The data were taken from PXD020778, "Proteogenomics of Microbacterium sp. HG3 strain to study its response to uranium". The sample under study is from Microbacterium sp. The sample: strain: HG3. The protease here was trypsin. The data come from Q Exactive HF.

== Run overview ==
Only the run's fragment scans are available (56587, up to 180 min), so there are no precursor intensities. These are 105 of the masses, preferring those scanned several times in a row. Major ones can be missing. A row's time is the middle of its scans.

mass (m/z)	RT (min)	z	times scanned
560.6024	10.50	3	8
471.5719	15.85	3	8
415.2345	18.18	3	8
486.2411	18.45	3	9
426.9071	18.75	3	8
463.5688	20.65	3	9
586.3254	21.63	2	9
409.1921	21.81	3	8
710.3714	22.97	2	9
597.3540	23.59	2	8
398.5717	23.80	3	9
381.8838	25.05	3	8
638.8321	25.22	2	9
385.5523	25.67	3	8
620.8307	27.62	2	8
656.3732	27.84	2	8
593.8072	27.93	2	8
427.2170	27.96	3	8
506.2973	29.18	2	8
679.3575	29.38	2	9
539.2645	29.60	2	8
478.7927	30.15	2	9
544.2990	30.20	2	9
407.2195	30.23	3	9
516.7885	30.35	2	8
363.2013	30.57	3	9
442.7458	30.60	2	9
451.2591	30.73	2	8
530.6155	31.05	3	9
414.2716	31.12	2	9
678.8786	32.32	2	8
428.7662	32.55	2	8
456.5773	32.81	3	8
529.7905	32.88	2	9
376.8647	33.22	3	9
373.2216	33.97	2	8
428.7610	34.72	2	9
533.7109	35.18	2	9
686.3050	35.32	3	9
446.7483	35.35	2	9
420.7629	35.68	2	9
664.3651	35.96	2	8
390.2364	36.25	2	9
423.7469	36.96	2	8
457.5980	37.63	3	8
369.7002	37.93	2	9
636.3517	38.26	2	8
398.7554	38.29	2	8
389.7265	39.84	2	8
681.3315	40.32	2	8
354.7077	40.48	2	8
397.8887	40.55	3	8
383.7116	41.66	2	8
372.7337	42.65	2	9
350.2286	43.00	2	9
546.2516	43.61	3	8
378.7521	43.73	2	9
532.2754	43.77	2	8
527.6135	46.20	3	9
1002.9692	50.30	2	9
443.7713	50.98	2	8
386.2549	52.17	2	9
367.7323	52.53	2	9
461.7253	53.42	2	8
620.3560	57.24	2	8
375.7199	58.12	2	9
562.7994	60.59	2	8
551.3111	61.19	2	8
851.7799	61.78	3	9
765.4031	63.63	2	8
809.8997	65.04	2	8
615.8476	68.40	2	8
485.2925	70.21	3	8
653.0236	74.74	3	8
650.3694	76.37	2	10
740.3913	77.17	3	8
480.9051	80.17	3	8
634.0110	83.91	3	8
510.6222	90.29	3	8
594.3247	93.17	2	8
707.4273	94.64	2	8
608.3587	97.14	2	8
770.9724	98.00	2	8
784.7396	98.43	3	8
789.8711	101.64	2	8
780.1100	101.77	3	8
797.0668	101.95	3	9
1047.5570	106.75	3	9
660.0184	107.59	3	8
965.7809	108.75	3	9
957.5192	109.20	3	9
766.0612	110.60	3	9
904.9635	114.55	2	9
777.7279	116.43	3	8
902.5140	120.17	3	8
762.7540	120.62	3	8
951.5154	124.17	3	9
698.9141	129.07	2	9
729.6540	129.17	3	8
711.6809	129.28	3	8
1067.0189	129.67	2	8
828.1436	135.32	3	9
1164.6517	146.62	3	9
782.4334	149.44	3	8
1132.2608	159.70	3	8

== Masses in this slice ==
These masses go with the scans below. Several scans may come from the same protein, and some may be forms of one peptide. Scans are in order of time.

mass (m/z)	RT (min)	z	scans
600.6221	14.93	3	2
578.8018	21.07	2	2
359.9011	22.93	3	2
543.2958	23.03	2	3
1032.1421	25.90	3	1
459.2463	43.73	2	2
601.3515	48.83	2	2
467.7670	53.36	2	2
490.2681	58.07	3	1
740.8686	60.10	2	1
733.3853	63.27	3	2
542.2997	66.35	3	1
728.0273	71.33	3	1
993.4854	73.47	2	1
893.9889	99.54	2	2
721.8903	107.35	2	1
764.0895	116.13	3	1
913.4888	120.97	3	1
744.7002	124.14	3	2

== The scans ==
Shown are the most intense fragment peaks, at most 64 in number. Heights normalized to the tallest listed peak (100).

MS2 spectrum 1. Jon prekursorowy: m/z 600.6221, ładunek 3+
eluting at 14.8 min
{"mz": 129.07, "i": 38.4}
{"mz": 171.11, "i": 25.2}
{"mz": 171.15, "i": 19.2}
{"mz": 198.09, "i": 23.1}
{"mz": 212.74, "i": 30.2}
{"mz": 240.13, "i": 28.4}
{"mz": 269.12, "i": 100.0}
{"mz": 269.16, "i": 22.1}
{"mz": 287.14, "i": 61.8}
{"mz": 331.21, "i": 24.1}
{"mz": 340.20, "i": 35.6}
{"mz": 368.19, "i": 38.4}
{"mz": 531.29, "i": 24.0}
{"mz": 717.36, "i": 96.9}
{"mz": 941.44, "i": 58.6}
Annotated peaks: b(2) at 129.07; int(VA) at 171.11; b(4)-18 at 269.12; b(4) at 287.14; y(3) at 331.21; b(5)-18 at 368.19; y(5) at 531.29; y(7) at 717.36; y(9) at 941.44
Putative peptide: AGGTVVASTDSHDAAEVGR
Match confidence: 90%

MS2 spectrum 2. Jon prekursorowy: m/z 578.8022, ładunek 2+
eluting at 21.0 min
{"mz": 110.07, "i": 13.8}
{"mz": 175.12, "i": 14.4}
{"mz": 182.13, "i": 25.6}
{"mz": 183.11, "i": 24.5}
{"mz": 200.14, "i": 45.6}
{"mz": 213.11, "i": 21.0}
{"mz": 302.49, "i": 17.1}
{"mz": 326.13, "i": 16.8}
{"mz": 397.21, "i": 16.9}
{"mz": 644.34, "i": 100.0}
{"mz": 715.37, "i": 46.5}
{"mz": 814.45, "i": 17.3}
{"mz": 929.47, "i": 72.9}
Annotated peaks: y(1) at 175.12; a(2) at 200.14; b(3)-17 at 326.13; y(6) at 644.34; y(7) at 715.37; y(8) at 814.45; y(9) at 929.47
Putative peptide: QVDVAPGESVR
Match confidence: 99%

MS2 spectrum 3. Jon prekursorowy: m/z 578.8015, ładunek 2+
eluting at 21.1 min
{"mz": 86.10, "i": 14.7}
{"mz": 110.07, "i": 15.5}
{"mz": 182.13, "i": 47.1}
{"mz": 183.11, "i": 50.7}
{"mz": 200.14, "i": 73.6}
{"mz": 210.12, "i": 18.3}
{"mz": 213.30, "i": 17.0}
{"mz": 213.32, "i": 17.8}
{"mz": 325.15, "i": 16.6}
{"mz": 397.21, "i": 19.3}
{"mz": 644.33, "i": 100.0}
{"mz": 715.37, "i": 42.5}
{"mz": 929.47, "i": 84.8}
The same precursor as scan 2 and at about the same time. Shared peaks include that scan's y(6), y(7) and y(9).
Annotated peaks: a(2) at 200.14; b(2)-18 at 210.12; b(3)-18 at 325.15; y(6) at 644.33; y(7) at 715.37; y(9) at 929.47
Putative peptide: QVDVAPGESVR
Match confidence: 90%

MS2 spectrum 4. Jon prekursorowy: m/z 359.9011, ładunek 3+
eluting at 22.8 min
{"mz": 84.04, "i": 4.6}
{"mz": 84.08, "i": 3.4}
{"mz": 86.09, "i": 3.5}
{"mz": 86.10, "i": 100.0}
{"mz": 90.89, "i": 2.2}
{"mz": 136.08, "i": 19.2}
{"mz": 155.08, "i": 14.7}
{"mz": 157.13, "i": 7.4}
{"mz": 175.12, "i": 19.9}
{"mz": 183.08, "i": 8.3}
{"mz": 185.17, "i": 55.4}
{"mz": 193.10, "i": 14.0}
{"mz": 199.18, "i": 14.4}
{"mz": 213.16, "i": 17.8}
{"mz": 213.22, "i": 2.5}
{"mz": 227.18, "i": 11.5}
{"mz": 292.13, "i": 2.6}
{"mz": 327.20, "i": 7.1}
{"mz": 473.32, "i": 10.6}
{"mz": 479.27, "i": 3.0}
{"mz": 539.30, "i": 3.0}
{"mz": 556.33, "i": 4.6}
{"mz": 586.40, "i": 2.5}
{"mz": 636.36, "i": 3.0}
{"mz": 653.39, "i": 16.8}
Annotated peaks: imm Q-17 at 84.04; imm L/I at 86.10; y(1) at 175.12; a(2) at 185.17; int(LI-28) at 199.18; b(2) at 213.16; int(LI) at 227.18; y(5)(2+) at 327.20; int(PPQR) at 479.27; y(4)-17 at 539.30; y(4) at 556.33; y(5)-17 at 636.36; y(5) at 653.39
Putative peptide: VLIVPPQRR
Match confidence: 99%

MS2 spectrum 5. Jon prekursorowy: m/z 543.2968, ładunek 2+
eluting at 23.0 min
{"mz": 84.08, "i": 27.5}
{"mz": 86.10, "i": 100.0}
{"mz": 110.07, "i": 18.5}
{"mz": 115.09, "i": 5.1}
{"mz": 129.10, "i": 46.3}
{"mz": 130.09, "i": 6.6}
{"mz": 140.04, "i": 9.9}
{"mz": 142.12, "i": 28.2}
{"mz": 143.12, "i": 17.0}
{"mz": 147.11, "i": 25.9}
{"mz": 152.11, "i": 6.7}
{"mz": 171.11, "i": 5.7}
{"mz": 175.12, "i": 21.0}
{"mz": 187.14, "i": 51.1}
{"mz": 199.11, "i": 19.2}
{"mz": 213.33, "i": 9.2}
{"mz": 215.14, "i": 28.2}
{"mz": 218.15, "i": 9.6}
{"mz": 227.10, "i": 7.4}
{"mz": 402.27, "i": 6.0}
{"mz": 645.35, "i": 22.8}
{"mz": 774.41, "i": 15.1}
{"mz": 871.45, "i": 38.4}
Annotated peaks: imm K-17 at 84.08; imm L/I at 86.10; y(1)-18 at 129.10; y(1)-17 at 130.09; y(1) at 147.11; int(TP-28) at 171.11; a(2) at 187.14; int(TP) at 199.11; b(2) at 215.14; y(2) at 218.15; int(PE) at 227.10; y(4) at 402.27; y(6) at 645.35; y(8) at 871.45
Putative peptide: LTPEDQALAK
Match confidence: 99%

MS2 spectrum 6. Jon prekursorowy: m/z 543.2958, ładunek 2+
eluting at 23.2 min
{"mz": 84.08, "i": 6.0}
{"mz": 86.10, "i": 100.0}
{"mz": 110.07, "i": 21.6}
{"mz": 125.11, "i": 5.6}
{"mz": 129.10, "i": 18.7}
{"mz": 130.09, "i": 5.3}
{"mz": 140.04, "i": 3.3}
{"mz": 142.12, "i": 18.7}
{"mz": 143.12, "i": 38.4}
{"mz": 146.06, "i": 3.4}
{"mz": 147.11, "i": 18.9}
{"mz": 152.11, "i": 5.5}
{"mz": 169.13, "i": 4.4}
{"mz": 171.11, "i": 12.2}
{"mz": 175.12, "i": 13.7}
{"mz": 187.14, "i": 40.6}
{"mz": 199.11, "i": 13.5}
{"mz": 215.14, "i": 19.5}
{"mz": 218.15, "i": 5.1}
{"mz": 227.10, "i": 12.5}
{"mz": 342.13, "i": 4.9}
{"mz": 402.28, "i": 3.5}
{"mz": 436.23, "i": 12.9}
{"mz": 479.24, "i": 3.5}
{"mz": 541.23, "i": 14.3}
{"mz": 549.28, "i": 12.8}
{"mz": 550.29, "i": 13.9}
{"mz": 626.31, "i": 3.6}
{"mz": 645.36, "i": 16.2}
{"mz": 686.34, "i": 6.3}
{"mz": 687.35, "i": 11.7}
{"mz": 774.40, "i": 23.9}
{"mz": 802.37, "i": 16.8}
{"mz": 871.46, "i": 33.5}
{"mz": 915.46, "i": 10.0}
Same precursor as scan 5 and at about the same time. Recurring here: scan 5's b(2), y(1), y(2), y(4), y(6) and y(8).
Annotated peaks: imm K-17 at 84.08; imm L/I at 86.10; y(1)-18 at 129.10; y(1)-17 at 130.09; y(1) at 147.11; int(TP-28) at 171.11; a(2) at 187.14; int(TP) at 199.11; b(2) at 215.14; y(2) at 218.15; int(PE) at 227.10; int(PED) at 342.13; y(4) at 402.28; y(8)(2+) at 436.23; int(PEDQA) at 541.23; y(6) at 645.36; y(7) at 774.40; y(8) at 871.46
Putative peptide: LTPEDQALAK
Match confidence: 99%

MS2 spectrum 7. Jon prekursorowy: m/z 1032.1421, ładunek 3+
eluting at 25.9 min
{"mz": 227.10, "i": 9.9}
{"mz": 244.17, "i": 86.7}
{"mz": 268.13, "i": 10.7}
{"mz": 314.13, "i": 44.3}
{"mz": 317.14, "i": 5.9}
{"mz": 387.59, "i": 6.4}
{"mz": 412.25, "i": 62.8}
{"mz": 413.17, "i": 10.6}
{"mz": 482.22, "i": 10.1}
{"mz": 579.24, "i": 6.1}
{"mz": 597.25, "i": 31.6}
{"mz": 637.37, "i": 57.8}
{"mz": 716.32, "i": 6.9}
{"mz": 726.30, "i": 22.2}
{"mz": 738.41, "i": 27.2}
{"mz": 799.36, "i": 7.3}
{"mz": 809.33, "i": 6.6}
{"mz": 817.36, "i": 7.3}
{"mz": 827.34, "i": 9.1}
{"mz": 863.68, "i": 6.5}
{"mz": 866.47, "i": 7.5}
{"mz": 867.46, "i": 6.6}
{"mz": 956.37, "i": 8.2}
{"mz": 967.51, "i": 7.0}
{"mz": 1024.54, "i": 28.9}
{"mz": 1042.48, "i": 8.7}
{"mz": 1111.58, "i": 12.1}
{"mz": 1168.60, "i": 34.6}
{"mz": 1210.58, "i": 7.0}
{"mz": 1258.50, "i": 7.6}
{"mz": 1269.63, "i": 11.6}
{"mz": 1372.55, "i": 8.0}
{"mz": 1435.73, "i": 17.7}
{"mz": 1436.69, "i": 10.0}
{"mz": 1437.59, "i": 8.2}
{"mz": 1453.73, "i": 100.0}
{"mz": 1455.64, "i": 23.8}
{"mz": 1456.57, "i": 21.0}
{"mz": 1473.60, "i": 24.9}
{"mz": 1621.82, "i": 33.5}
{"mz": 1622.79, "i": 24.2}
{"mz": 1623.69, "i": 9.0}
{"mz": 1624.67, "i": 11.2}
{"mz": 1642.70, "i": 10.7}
Annotated peaks: b(2) at 227.10; y(2) at 244.17; b(3) at 314.13; int(TGGT) at 317.14; y(4) at 412.25; int(PADE) at 413.17; b(5) at 482.22; b(6)-18 at 579.24; b(6) at 597.25; y(6) at 637.37; b(7) at 726.30; y(7) at 738.41; b(8)-18 at 809.33; b(8) at 827.34; y(8) at 866.47; b(9) at 956.37; y(9) at 967.51; y(10) at 1024.54; y(11) at 1111.58; y(12) at 1168.60; b(12) at 1258.50; y(13) at 1269.63; b(14) at 1372.55; y(15)-18 at 1435.73; y(15)-17 at 1436.69; y(15) at 1453.73; b(15)-17 at 1456.57; b(15) at 1473.60; y(17) at 1621.82; b(17)-18 at 1623.69; b(17)-17 at 1624.67
Putative peptide: PESPADETESNTGGTPAPSTGSGTQTPQPAPK
Match confidence: 99%

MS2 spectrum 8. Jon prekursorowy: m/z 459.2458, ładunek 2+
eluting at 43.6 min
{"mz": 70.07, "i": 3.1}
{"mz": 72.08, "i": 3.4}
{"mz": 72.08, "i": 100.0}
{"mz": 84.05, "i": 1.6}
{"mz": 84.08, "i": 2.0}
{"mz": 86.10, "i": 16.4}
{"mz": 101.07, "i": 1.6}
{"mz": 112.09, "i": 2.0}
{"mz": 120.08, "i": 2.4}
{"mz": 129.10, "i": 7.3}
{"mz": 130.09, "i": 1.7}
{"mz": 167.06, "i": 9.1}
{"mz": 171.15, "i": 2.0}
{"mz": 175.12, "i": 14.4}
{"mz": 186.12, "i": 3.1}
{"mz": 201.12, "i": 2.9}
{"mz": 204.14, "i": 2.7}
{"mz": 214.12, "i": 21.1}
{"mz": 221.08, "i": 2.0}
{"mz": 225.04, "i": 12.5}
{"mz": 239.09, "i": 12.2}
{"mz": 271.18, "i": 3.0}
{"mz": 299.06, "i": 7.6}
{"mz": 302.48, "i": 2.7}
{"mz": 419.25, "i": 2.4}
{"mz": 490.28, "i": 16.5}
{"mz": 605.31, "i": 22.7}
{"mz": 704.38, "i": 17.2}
Annotated peaks: imm V at 72.08; imm L/I at 86.10; imm R-17 at 112.09; y(1) at 175.12; a(3) at 186.12; b(3) at 214.12; y(2)-17 at 271.18; y(3) at 419.25; y(4) at 490.28; y(5) at 605.31; y(6) at 704.38
Putative peptide: GGVVDAMIR
Match confidence: 99%

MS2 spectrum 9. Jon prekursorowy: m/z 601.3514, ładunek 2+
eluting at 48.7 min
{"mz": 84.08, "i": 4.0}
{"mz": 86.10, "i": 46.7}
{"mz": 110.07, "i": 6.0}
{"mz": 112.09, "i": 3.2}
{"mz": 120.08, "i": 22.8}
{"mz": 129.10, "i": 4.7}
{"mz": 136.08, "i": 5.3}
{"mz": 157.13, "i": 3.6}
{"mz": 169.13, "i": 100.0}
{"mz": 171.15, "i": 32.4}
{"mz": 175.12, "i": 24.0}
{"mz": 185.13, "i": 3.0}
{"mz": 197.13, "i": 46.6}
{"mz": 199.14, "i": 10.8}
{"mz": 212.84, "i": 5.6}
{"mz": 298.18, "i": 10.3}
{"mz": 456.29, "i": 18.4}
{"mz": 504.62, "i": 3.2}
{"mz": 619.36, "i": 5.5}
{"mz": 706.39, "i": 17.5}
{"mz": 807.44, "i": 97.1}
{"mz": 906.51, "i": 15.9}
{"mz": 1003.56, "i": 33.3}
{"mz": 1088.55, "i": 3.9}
Annotated peaks: imm L/I at 86.10; imm R-17 at 112.09; imm Y at 136.08; int(LA-28) at 157.13; int(VP-28) at 169.13; a(2) at 171.15; y(1) at 175.12; int(LA) at 185.13; int(VP) at 197.13; b(2) at 199.14; int(PVT) at 298.18; y(4) at 456.29; y(5) at 619.36; y(6) at 706.39; y(7) at 807.44; y(8) at 906.51; y(9) at 1003.56
Putative peptide: VVPVTSYPLAR
Match confidence: 99%

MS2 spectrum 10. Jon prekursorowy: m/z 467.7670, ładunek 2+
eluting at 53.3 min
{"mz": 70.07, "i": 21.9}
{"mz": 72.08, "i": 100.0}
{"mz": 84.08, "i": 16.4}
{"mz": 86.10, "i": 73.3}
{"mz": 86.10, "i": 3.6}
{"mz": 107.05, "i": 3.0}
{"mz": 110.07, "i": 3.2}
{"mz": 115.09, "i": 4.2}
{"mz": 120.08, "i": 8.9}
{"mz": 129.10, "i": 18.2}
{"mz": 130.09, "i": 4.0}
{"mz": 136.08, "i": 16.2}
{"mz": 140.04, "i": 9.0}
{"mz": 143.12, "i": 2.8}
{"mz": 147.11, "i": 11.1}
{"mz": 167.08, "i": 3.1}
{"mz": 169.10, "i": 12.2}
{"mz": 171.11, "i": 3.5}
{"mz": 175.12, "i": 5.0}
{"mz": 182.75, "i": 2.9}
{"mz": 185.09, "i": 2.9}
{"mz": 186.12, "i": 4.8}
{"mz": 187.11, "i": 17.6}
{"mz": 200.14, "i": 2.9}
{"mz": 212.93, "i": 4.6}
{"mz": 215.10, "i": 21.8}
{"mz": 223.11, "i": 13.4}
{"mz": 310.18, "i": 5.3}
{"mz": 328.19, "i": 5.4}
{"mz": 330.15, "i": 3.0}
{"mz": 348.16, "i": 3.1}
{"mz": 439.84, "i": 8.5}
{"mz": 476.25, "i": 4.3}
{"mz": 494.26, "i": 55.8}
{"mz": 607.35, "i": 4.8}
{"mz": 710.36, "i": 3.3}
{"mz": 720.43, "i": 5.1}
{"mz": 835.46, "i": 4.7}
Annotated peaks: imm P at 70.07; imm V at 72.08; imm K-17 at 84.08; imm L/I at 86.10; y(1)-18 at 129.10; y(1)-17 at 130.09; imm Y at 136.08; y(1) at 147.11; int(PS-18) at 167.08; int(PS) at 185.09; a(2) at 187.11; b(2) at 215.10; y(2) at 310.18; b(3) at 328.19; int(PSY-18) at 330.15; int(PSY) at 348.16; y(4)-18 at 476.25; y(4) at 494.26; y(5) at 607.35; y(6) at 720.43; y(7) at 835.46
Putative peptide: VDLIPSYK
Match confidence: 70%
Other contenders: VDLLPSYK, probability 30%
Mass alone cannot separate the I and L versions.

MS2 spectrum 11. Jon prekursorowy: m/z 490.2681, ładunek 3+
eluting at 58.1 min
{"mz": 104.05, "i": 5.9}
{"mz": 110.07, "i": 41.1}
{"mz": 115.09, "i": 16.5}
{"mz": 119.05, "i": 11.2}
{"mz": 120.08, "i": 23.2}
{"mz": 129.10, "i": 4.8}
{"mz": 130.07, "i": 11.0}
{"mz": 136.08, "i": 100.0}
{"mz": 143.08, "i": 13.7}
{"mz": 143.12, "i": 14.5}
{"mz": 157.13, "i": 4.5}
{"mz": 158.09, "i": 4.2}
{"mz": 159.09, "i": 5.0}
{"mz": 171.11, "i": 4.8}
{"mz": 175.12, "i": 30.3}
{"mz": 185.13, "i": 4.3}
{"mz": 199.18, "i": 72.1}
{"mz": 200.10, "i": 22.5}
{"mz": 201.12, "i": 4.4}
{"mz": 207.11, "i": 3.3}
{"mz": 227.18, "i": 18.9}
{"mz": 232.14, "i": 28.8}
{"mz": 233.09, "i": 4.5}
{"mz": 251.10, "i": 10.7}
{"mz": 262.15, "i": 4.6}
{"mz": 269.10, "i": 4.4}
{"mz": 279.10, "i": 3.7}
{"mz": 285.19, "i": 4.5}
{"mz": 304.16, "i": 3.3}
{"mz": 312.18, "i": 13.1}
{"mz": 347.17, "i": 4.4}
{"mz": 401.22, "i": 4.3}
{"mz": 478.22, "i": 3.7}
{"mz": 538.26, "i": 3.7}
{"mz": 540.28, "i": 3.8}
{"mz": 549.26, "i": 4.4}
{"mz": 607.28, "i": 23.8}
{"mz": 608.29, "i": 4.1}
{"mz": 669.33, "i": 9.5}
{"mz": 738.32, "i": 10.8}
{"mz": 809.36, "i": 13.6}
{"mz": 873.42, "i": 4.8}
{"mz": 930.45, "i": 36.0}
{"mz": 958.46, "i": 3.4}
Annotated peaks: imm H at 110.07; int(AA-28) at 115.09; imm F at 120.08; int(AA) at 143.08; int(GL-28) at 143.12; int(IA-28) at 157.13; y(1)-17 at 158.09; int(GL) at 171.11; y(1) at 175.12; int(IA) at 185.13; a(2) at 199.18; int(AAG) at 200.10; b(2) at 227.18; y(2) at 312.18; y(5) at 669.33; y(7) at 873.42; y(8) at 930.45
Putative peptide: LIAAGLGGFEVEHR
Match confidence: 90%

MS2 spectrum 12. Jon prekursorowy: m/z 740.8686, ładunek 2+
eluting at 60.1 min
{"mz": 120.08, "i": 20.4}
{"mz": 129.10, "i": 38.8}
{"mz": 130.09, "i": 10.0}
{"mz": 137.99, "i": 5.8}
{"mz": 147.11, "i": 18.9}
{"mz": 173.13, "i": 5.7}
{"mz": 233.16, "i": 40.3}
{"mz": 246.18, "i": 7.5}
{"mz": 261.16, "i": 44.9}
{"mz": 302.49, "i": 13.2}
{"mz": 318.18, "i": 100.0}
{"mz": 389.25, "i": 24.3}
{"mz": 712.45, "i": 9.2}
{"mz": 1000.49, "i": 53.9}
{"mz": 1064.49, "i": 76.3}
Annotated peaks: imm F at 120.08; y(1)-18 at 129.10; y(1)-17 at 130.09; y(1) at 147.11; a(2) at 233.16; b(2) at 261.16; b(3) at 318.18; y(10)-64 at 1000.49; y(10) at 1064.49
Putative peptide: IFGVPSEADAVTM[+15.9949]K
Match confidence: 90%

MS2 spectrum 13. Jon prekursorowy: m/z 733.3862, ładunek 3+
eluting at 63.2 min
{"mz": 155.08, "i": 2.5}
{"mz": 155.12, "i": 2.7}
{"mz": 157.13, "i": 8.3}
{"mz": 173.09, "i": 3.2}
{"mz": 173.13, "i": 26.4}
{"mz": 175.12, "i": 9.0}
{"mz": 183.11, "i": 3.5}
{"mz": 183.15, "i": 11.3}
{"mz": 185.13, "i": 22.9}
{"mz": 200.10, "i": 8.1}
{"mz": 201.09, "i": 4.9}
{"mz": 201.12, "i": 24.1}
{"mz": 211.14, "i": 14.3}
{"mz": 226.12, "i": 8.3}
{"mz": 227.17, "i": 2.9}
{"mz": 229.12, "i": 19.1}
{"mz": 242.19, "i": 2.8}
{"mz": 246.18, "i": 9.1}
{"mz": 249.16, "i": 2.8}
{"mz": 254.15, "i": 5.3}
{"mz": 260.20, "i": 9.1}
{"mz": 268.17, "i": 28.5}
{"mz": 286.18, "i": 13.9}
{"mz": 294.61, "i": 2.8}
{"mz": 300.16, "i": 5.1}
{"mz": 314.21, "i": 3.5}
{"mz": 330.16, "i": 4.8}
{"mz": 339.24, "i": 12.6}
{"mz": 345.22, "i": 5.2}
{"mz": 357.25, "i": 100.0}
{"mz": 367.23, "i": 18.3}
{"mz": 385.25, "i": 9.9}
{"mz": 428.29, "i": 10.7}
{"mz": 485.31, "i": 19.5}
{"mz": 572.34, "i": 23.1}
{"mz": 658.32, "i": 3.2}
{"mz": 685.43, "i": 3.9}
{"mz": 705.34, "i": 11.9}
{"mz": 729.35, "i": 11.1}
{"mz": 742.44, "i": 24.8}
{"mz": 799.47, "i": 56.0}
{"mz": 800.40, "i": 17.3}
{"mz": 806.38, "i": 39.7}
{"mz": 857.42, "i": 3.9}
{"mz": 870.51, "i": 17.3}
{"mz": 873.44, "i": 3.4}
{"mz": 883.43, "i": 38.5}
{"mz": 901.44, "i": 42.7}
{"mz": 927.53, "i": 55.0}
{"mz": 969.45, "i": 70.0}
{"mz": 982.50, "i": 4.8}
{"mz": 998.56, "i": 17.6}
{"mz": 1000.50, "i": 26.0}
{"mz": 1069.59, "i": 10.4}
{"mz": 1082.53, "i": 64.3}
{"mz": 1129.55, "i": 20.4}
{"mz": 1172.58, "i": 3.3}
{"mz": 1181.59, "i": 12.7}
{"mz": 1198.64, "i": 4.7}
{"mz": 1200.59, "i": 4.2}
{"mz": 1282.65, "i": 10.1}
Annotated peaks: int(AT-18) at 155.08; int(AT) at 173.09; int(TV-28) at 173.13; int(TV-18) at 183.11; int(PL-28) at 183.15; int(AAG) at 200.10; int(EA) at 201.09; int(TV) at 201.12; int(PL) at 211.14; int(GAP) at 226.12; int(VE) at 229.12; y(2)-18 at 242.19; y(2) at 260.20; int(VEA) at 300.16; int(TVE) at 330.16; y(3)-18 at 339.24; y(3) at 357.25; y(4) at 428.29; y(5) at 485.31; y(6) at 572.34; b(6) at 658.32; y(7) at 685.43; b(7) at 729.35; y(8) at 742.44; y(9) at 799.47; b(8) at 800.40; b(19)(2+) at 857.42; y(10) at 870.51; a(9) at 873.44; b(9)-18 at 883.43; b(9) at 901.44; y(11) at 927.53; b(10)-18 at 982.50; y(12) at 998.56; b(10) at 1000.50; y(13) at 1069.59; b(11) at 1129.55; y(14) at 1198.64; b(12) at 1200.59
Putative peptide: DGLRTDAATVEAAGAGGLSGAPLK
Match confidence: 99%
Likely interfering peptide: LATVLYTC[+57.0215]AEGLR/2 at m/z 733.89, with y(1) at 175.12; b(2) at 185.13; b(3) at 286.18; b(4) at 385.25; y(6) at 705.34; y(7) at 806.38; y(8) at 969.45; y(9) at 1082.53; y(10) at 1181.59; y(11) at 1282.65

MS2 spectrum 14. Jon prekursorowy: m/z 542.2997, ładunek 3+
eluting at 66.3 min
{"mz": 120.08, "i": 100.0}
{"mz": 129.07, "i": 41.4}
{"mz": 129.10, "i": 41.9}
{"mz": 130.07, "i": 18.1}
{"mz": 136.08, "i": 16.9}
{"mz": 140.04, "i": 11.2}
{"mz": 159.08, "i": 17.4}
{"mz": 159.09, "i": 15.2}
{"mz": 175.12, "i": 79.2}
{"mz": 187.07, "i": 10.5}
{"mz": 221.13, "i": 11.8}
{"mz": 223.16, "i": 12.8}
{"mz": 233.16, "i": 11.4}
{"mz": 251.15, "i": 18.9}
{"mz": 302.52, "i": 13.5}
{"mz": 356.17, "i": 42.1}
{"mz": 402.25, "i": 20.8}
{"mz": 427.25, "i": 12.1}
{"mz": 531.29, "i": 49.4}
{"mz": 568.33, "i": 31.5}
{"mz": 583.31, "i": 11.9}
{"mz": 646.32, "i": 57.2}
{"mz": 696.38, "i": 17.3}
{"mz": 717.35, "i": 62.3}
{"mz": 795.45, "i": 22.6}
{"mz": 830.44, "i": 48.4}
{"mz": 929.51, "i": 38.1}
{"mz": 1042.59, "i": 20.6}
Annotated peaks: imm F at 120.08; b(2) at 129.07; int(AD-28) at 159.08; y(1) at 175.12; int(AD) at 187.07; int(HI-28) at 223.16; int(HI) at 251.15; int(FAH) at 356.17; y(3) at 402.25; y(4) at 531.29; y(5) at 646.32; b(7) at 696.38; y(6) at 717.35; b(8) at 795.45; y(7) at 830.44; y(8) at 929.51; y(9) at 1042.59
Putative peptide: GAVFAHIVIADEINR
Match confidence: 99%

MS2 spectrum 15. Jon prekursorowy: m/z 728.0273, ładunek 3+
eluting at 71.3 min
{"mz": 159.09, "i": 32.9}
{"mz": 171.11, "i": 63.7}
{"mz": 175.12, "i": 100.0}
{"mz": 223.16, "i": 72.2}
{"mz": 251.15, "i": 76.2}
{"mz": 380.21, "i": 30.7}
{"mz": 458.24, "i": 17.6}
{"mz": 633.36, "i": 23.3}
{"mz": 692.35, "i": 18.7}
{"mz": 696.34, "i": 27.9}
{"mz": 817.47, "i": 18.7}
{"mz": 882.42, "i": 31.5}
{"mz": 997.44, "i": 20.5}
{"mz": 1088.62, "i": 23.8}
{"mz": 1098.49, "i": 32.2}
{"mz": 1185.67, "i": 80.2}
Annotated peaks: imm W at 159.09; y(1) at 175.12; a(2) at 223.16; b(2) at 251.15; b(3)-18 at 380.21; b(7)-18 at 692.35; y(6) at 696.34; y(7) at 882.42; y(8) at 997.44; y(9) at 1098.49
Putative peptide: HLFPAGSM[+15.9949]LLTDWGPTHER selected as M+1
Match confidence: 90%

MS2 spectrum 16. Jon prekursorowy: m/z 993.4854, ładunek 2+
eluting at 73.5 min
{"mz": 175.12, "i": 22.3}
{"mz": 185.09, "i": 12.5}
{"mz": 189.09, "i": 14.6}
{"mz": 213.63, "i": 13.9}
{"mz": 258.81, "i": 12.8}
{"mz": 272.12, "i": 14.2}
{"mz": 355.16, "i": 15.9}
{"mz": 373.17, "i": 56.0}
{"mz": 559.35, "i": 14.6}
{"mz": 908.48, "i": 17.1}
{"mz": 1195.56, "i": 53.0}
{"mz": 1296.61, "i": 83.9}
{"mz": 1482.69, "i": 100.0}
Annotated peaks: y(1) at 175.12; b(2) at 189.09; b(3)-18 at 272.12; b(4)-18 at 373.17; y(5) at 559.35; y(8) at 908.48; y(11) at 1195.56; y(12) at 1296.61; y(14) at 1482.69
Putative peptide: STTTISVTGDDAYDITLGR
Match confidence: 90%

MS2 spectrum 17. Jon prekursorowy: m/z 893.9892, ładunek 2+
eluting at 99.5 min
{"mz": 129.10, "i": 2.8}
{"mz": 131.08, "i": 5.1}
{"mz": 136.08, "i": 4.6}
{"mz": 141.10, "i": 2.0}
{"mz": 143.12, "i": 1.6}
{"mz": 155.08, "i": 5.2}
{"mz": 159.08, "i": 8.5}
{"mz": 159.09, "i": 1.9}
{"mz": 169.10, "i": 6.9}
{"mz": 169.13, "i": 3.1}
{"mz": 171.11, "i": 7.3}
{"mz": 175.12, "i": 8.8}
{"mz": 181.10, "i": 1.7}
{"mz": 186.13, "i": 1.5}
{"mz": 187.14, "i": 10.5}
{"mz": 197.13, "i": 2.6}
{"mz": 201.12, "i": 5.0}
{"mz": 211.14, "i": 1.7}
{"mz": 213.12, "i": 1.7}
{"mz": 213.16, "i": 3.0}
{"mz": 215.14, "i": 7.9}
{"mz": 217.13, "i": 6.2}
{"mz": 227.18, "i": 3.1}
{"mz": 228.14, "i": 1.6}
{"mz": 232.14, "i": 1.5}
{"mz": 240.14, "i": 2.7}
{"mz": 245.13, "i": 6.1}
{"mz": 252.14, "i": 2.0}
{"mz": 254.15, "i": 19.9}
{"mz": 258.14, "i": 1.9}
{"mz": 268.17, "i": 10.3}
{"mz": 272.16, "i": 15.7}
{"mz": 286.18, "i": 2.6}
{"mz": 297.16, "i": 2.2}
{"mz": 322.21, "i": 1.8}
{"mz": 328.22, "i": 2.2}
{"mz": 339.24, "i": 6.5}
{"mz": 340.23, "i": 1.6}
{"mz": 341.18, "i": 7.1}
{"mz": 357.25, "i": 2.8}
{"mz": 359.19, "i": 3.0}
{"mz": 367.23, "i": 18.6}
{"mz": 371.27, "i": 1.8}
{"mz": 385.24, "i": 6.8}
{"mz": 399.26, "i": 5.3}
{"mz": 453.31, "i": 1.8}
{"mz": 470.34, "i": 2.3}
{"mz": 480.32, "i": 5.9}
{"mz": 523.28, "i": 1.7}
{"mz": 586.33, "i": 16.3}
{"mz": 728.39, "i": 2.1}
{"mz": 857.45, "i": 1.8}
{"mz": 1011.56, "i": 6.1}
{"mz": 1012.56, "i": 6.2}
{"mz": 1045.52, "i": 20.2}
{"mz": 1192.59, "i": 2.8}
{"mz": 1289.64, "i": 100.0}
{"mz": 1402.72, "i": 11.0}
Annotated peaks: imm Y at 136.08; a(2) at 143.12; int(PG) at 155.08; imm W at 159.09; b(2) at 171.11; y(1) at 175.12; int(TI-28) at 187.14; int(TI-18) at 197.13; int(LP) at 211.14; int(TI) at 215.14; int(PF-28) at 217.13; int(IL) at 227.18; int(PF) at 245.13; b(3)-18 at 254.15; int(ATI-18) at 268.17; b(3) at 272.16; int(ATI) at 286.18; int(TIL) at 328.22; a(4) at 357.25; b(4)-18 at 367.23; b(4) at 385.24; int(ATIL) at 399.26; b(5)-18 at 480.32; y(7) at 728.39; y(10) at 1045.52; y(11) at 1192.59; y(12) at 1289.64; y(13) at 1402.72
Putative peptide: VATILPFPGYGGPGWVR
Match confidence: 99%

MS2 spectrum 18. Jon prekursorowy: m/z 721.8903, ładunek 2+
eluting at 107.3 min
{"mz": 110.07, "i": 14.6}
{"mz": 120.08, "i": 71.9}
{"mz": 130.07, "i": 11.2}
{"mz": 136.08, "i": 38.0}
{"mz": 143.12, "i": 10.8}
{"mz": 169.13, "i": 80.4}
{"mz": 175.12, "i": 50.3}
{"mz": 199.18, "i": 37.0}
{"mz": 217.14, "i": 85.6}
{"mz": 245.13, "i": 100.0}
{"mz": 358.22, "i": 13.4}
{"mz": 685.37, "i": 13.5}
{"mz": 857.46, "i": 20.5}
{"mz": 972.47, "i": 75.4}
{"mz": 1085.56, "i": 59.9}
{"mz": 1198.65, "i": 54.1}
Annotated peaks: imm F at 120.08; imm Y at 136.08; y(1) at 175.12; a(2) at 217.14; b(2) at 245.13; b(3) at 358.22; y(5) at 685.37; y(7) at 857.46; y(8) at 972.47; y(9) at 1085.56; y(10) at 1198.65
Putative peptide: LMLLDTASLYFR
Match confidence: 99%

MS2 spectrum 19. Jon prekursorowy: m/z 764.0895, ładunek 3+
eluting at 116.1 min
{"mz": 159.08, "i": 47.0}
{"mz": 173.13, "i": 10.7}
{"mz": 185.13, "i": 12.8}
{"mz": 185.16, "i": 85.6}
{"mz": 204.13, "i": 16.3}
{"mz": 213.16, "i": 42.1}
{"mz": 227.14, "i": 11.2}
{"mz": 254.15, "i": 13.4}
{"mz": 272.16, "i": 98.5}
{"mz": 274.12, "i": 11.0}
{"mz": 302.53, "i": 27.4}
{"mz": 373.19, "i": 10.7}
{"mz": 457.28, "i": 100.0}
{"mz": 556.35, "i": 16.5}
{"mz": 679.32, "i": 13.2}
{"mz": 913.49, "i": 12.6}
Annotated peaks: b(2) at 159.08; int(AL) at 185.13; int(LV-28) at 185.16; y(2) at 204.13; int(LV) at 213.16; b(3)-18 at 254.15; b(3) at 272.16; int(C[+57.0215]L) at 274.12; int(LVC[+57.0215]) at 373.19; y(5) at 457.28; y(6) at 556.35
Putative peptide: SALVC[+57.0215]LLAEGHLLIEDVPGVGK
Match confidence: 90%

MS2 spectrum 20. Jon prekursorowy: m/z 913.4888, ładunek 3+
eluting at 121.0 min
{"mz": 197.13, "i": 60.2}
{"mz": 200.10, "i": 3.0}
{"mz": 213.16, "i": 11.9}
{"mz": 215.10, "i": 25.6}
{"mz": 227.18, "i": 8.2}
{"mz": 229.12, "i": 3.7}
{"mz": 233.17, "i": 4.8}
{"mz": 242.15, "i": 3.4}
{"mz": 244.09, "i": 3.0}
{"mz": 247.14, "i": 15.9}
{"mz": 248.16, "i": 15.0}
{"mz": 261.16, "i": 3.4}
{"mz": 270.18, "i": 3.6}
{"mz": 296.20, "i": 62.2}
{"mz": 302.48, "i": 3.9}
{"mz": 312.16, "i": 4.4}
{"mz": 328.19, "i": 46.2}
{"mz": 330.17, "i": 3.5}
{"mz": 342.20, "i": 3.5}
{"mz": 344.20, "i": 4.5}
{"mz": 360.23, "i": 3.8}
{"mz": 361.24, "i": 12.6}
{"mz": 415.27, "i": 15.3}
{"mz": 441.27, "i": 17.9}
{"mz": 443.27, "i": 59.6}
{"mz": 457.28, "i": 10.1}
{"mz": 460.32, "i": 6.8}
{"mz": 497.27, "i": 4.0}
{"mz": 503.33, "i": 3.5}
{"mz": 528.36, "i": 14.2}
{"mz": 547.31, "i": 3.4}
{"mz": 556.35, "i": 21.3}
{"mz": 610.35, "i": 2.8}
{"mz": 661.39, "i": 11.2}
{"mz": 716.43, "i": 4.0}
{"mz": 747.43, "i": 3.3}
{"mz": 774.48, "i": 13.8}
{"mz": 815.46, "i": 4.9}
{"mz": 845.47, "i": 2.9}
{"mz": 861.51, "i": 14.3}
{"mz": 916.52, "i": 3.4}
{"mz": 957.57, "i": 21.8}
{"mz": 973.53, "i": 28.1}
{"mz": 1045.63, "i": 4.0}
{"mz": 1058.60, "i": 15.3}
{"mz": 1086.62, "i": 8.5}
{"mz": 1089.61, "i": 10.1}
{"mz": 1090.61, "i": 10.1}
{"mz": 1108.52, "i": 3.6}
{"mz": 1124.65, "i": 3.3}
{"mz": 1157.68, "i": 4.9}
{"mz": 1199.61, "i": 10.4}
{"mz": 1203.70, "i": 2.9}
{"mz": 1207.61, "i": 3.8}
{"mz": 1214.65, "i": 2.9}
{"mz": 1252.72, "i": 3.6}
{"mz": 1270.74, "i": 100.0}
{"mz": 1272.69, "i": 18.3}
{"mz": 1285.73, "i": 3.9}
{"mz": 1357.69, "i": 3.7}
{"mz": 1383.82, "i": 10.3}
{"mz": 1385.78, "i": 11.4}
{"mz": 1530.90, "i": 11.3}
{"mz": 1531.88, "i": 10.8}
Annotated peaks: a(2) at 233.17; y(2) at 248.16; b(2) at 261.16; y(3) at 361.24; y(4) at 460.32; y(7) at 774.48; y(8) at 861.51; y(9)-17 at 957.57; y(10) at 1089.61; y(10) 13C at 1090.61; y(12)-18 at 1285.73; y(14) at 1531.88
Putative peptide: FLDGASAGSGPFVLDTLDLSSQVVLTK selected as M+1
Match confidence: 85%
Other contenders: something else, probability 15%

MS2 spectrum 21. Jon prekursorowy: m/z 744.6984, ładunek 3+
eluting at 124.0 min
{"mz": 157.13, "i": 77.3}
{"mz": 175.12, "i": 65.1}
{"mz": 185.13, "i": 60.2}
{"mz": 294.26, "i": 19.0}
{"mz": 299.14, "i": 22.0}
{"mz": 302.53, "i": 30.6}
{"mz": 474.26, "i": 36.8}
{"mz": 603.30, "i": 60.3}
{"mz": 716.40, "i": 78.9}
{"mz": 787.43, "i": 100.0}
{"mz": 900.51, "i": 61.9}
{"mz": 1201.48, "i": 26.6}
Annotated peaks: int(AL-28) at 157.13; y(1) at 175.12; int(AL) at 185.13; y(4) at 474.26; y(5) at 603.30; y(6) at 716.40; y(7) at 787.43; y(8) at 900.51; b(12)-18 at 1201.48
Putative peptide: ESGAEDSELETALLAIEAVER
Match confidence: 90%

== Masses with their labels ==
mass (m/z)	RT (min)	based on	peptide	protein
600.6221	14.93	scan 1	AGGTVVASTDSHDAAEVGR	-
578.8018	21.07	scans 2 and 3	QVDVAPGESVR	-
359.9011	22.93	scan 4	VLIVPPQRR	DUF2183 domain-containing protein (A0AAD4A0I6)
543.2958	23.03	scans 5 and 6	LTPEDQALAK	-
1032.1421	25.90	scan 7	PESPADETESNTGGTPAPSTGSGTQTPQPAPK	-
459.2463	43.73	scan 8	GGVVDAMIR	DUF2183 domain-containing protein (A0AAD4A0I6)
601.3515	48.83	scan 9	VVPVTSYPLAR	-
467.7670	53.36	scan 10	VDLIPSYK (I or L uncertain)	5'-3' exonuclease (A0AAD3X5B6)
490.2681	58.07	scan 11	LIAAGLGGFEVEHR	-
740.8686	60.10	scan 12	IFGVPSEADAVTM[+15.9949]K	-
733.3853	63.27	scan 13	DGLRTDAATVEAAGAGGLSGAPLK	-
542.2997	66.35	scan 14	GAVFAHIVIADEINR	MoxR family ATPase (A0AAJ5SFS6)
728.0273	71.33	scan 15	HLFPAGSM[+15.9949]LLTDWGPTHER selected as M+1	DUF2183 domain-containing protein (A0AAD4A0I6)
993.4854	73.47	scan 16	STTTISVTGDDAYDITLGR	-
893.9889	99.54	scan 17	VATILPFPGYGGPGWVR	DUF2183 domain-containing protein (A0AAD4A0I6)
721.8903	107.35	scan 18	LMLLDTASLYFR	5'-3' exonuclease (A0AAD3X5B6)
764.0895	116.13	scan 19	SALVC[+57.0215]LLAEGHLLIEDVPGVGK	MoxR family ATPase (A0AAJ5SFS6)
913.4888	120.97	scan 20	FLDGASAGSGPFVLDTLDLSSQVVLTK selected as M+1	ABC transporter substrate-binding protein (A0AAJ5VB64)
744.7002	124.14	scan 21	ESGAEDSELETALLAIEAVER	-

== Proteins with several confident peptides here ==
- Scans 4, 8, 15 and 17: 4 peptides of DUF2183 domain-containing protein (F6W70_09725, A0AAD4A0I6, Microbacterium maritypicum). These scans cover residues 34-50, 55-63, 104-112 and 221-239 of its 341 residues.
- Scans 10 and 18: 2 peptides of 5'-3' exonuclease (F6W70_10170, A0AAD3X5B6, Microbacterium maritypicum). These scans cover residues 5-16 and 69-76 of its 312 residues.
- Scans 14 and 19: 2 peptides of MoxR family ATPase (PWF71_13170, A0AAJ5SFS6, Microbacterium maritypicum). These scans cover residues 41-62 and 109-123 of its 329 residues.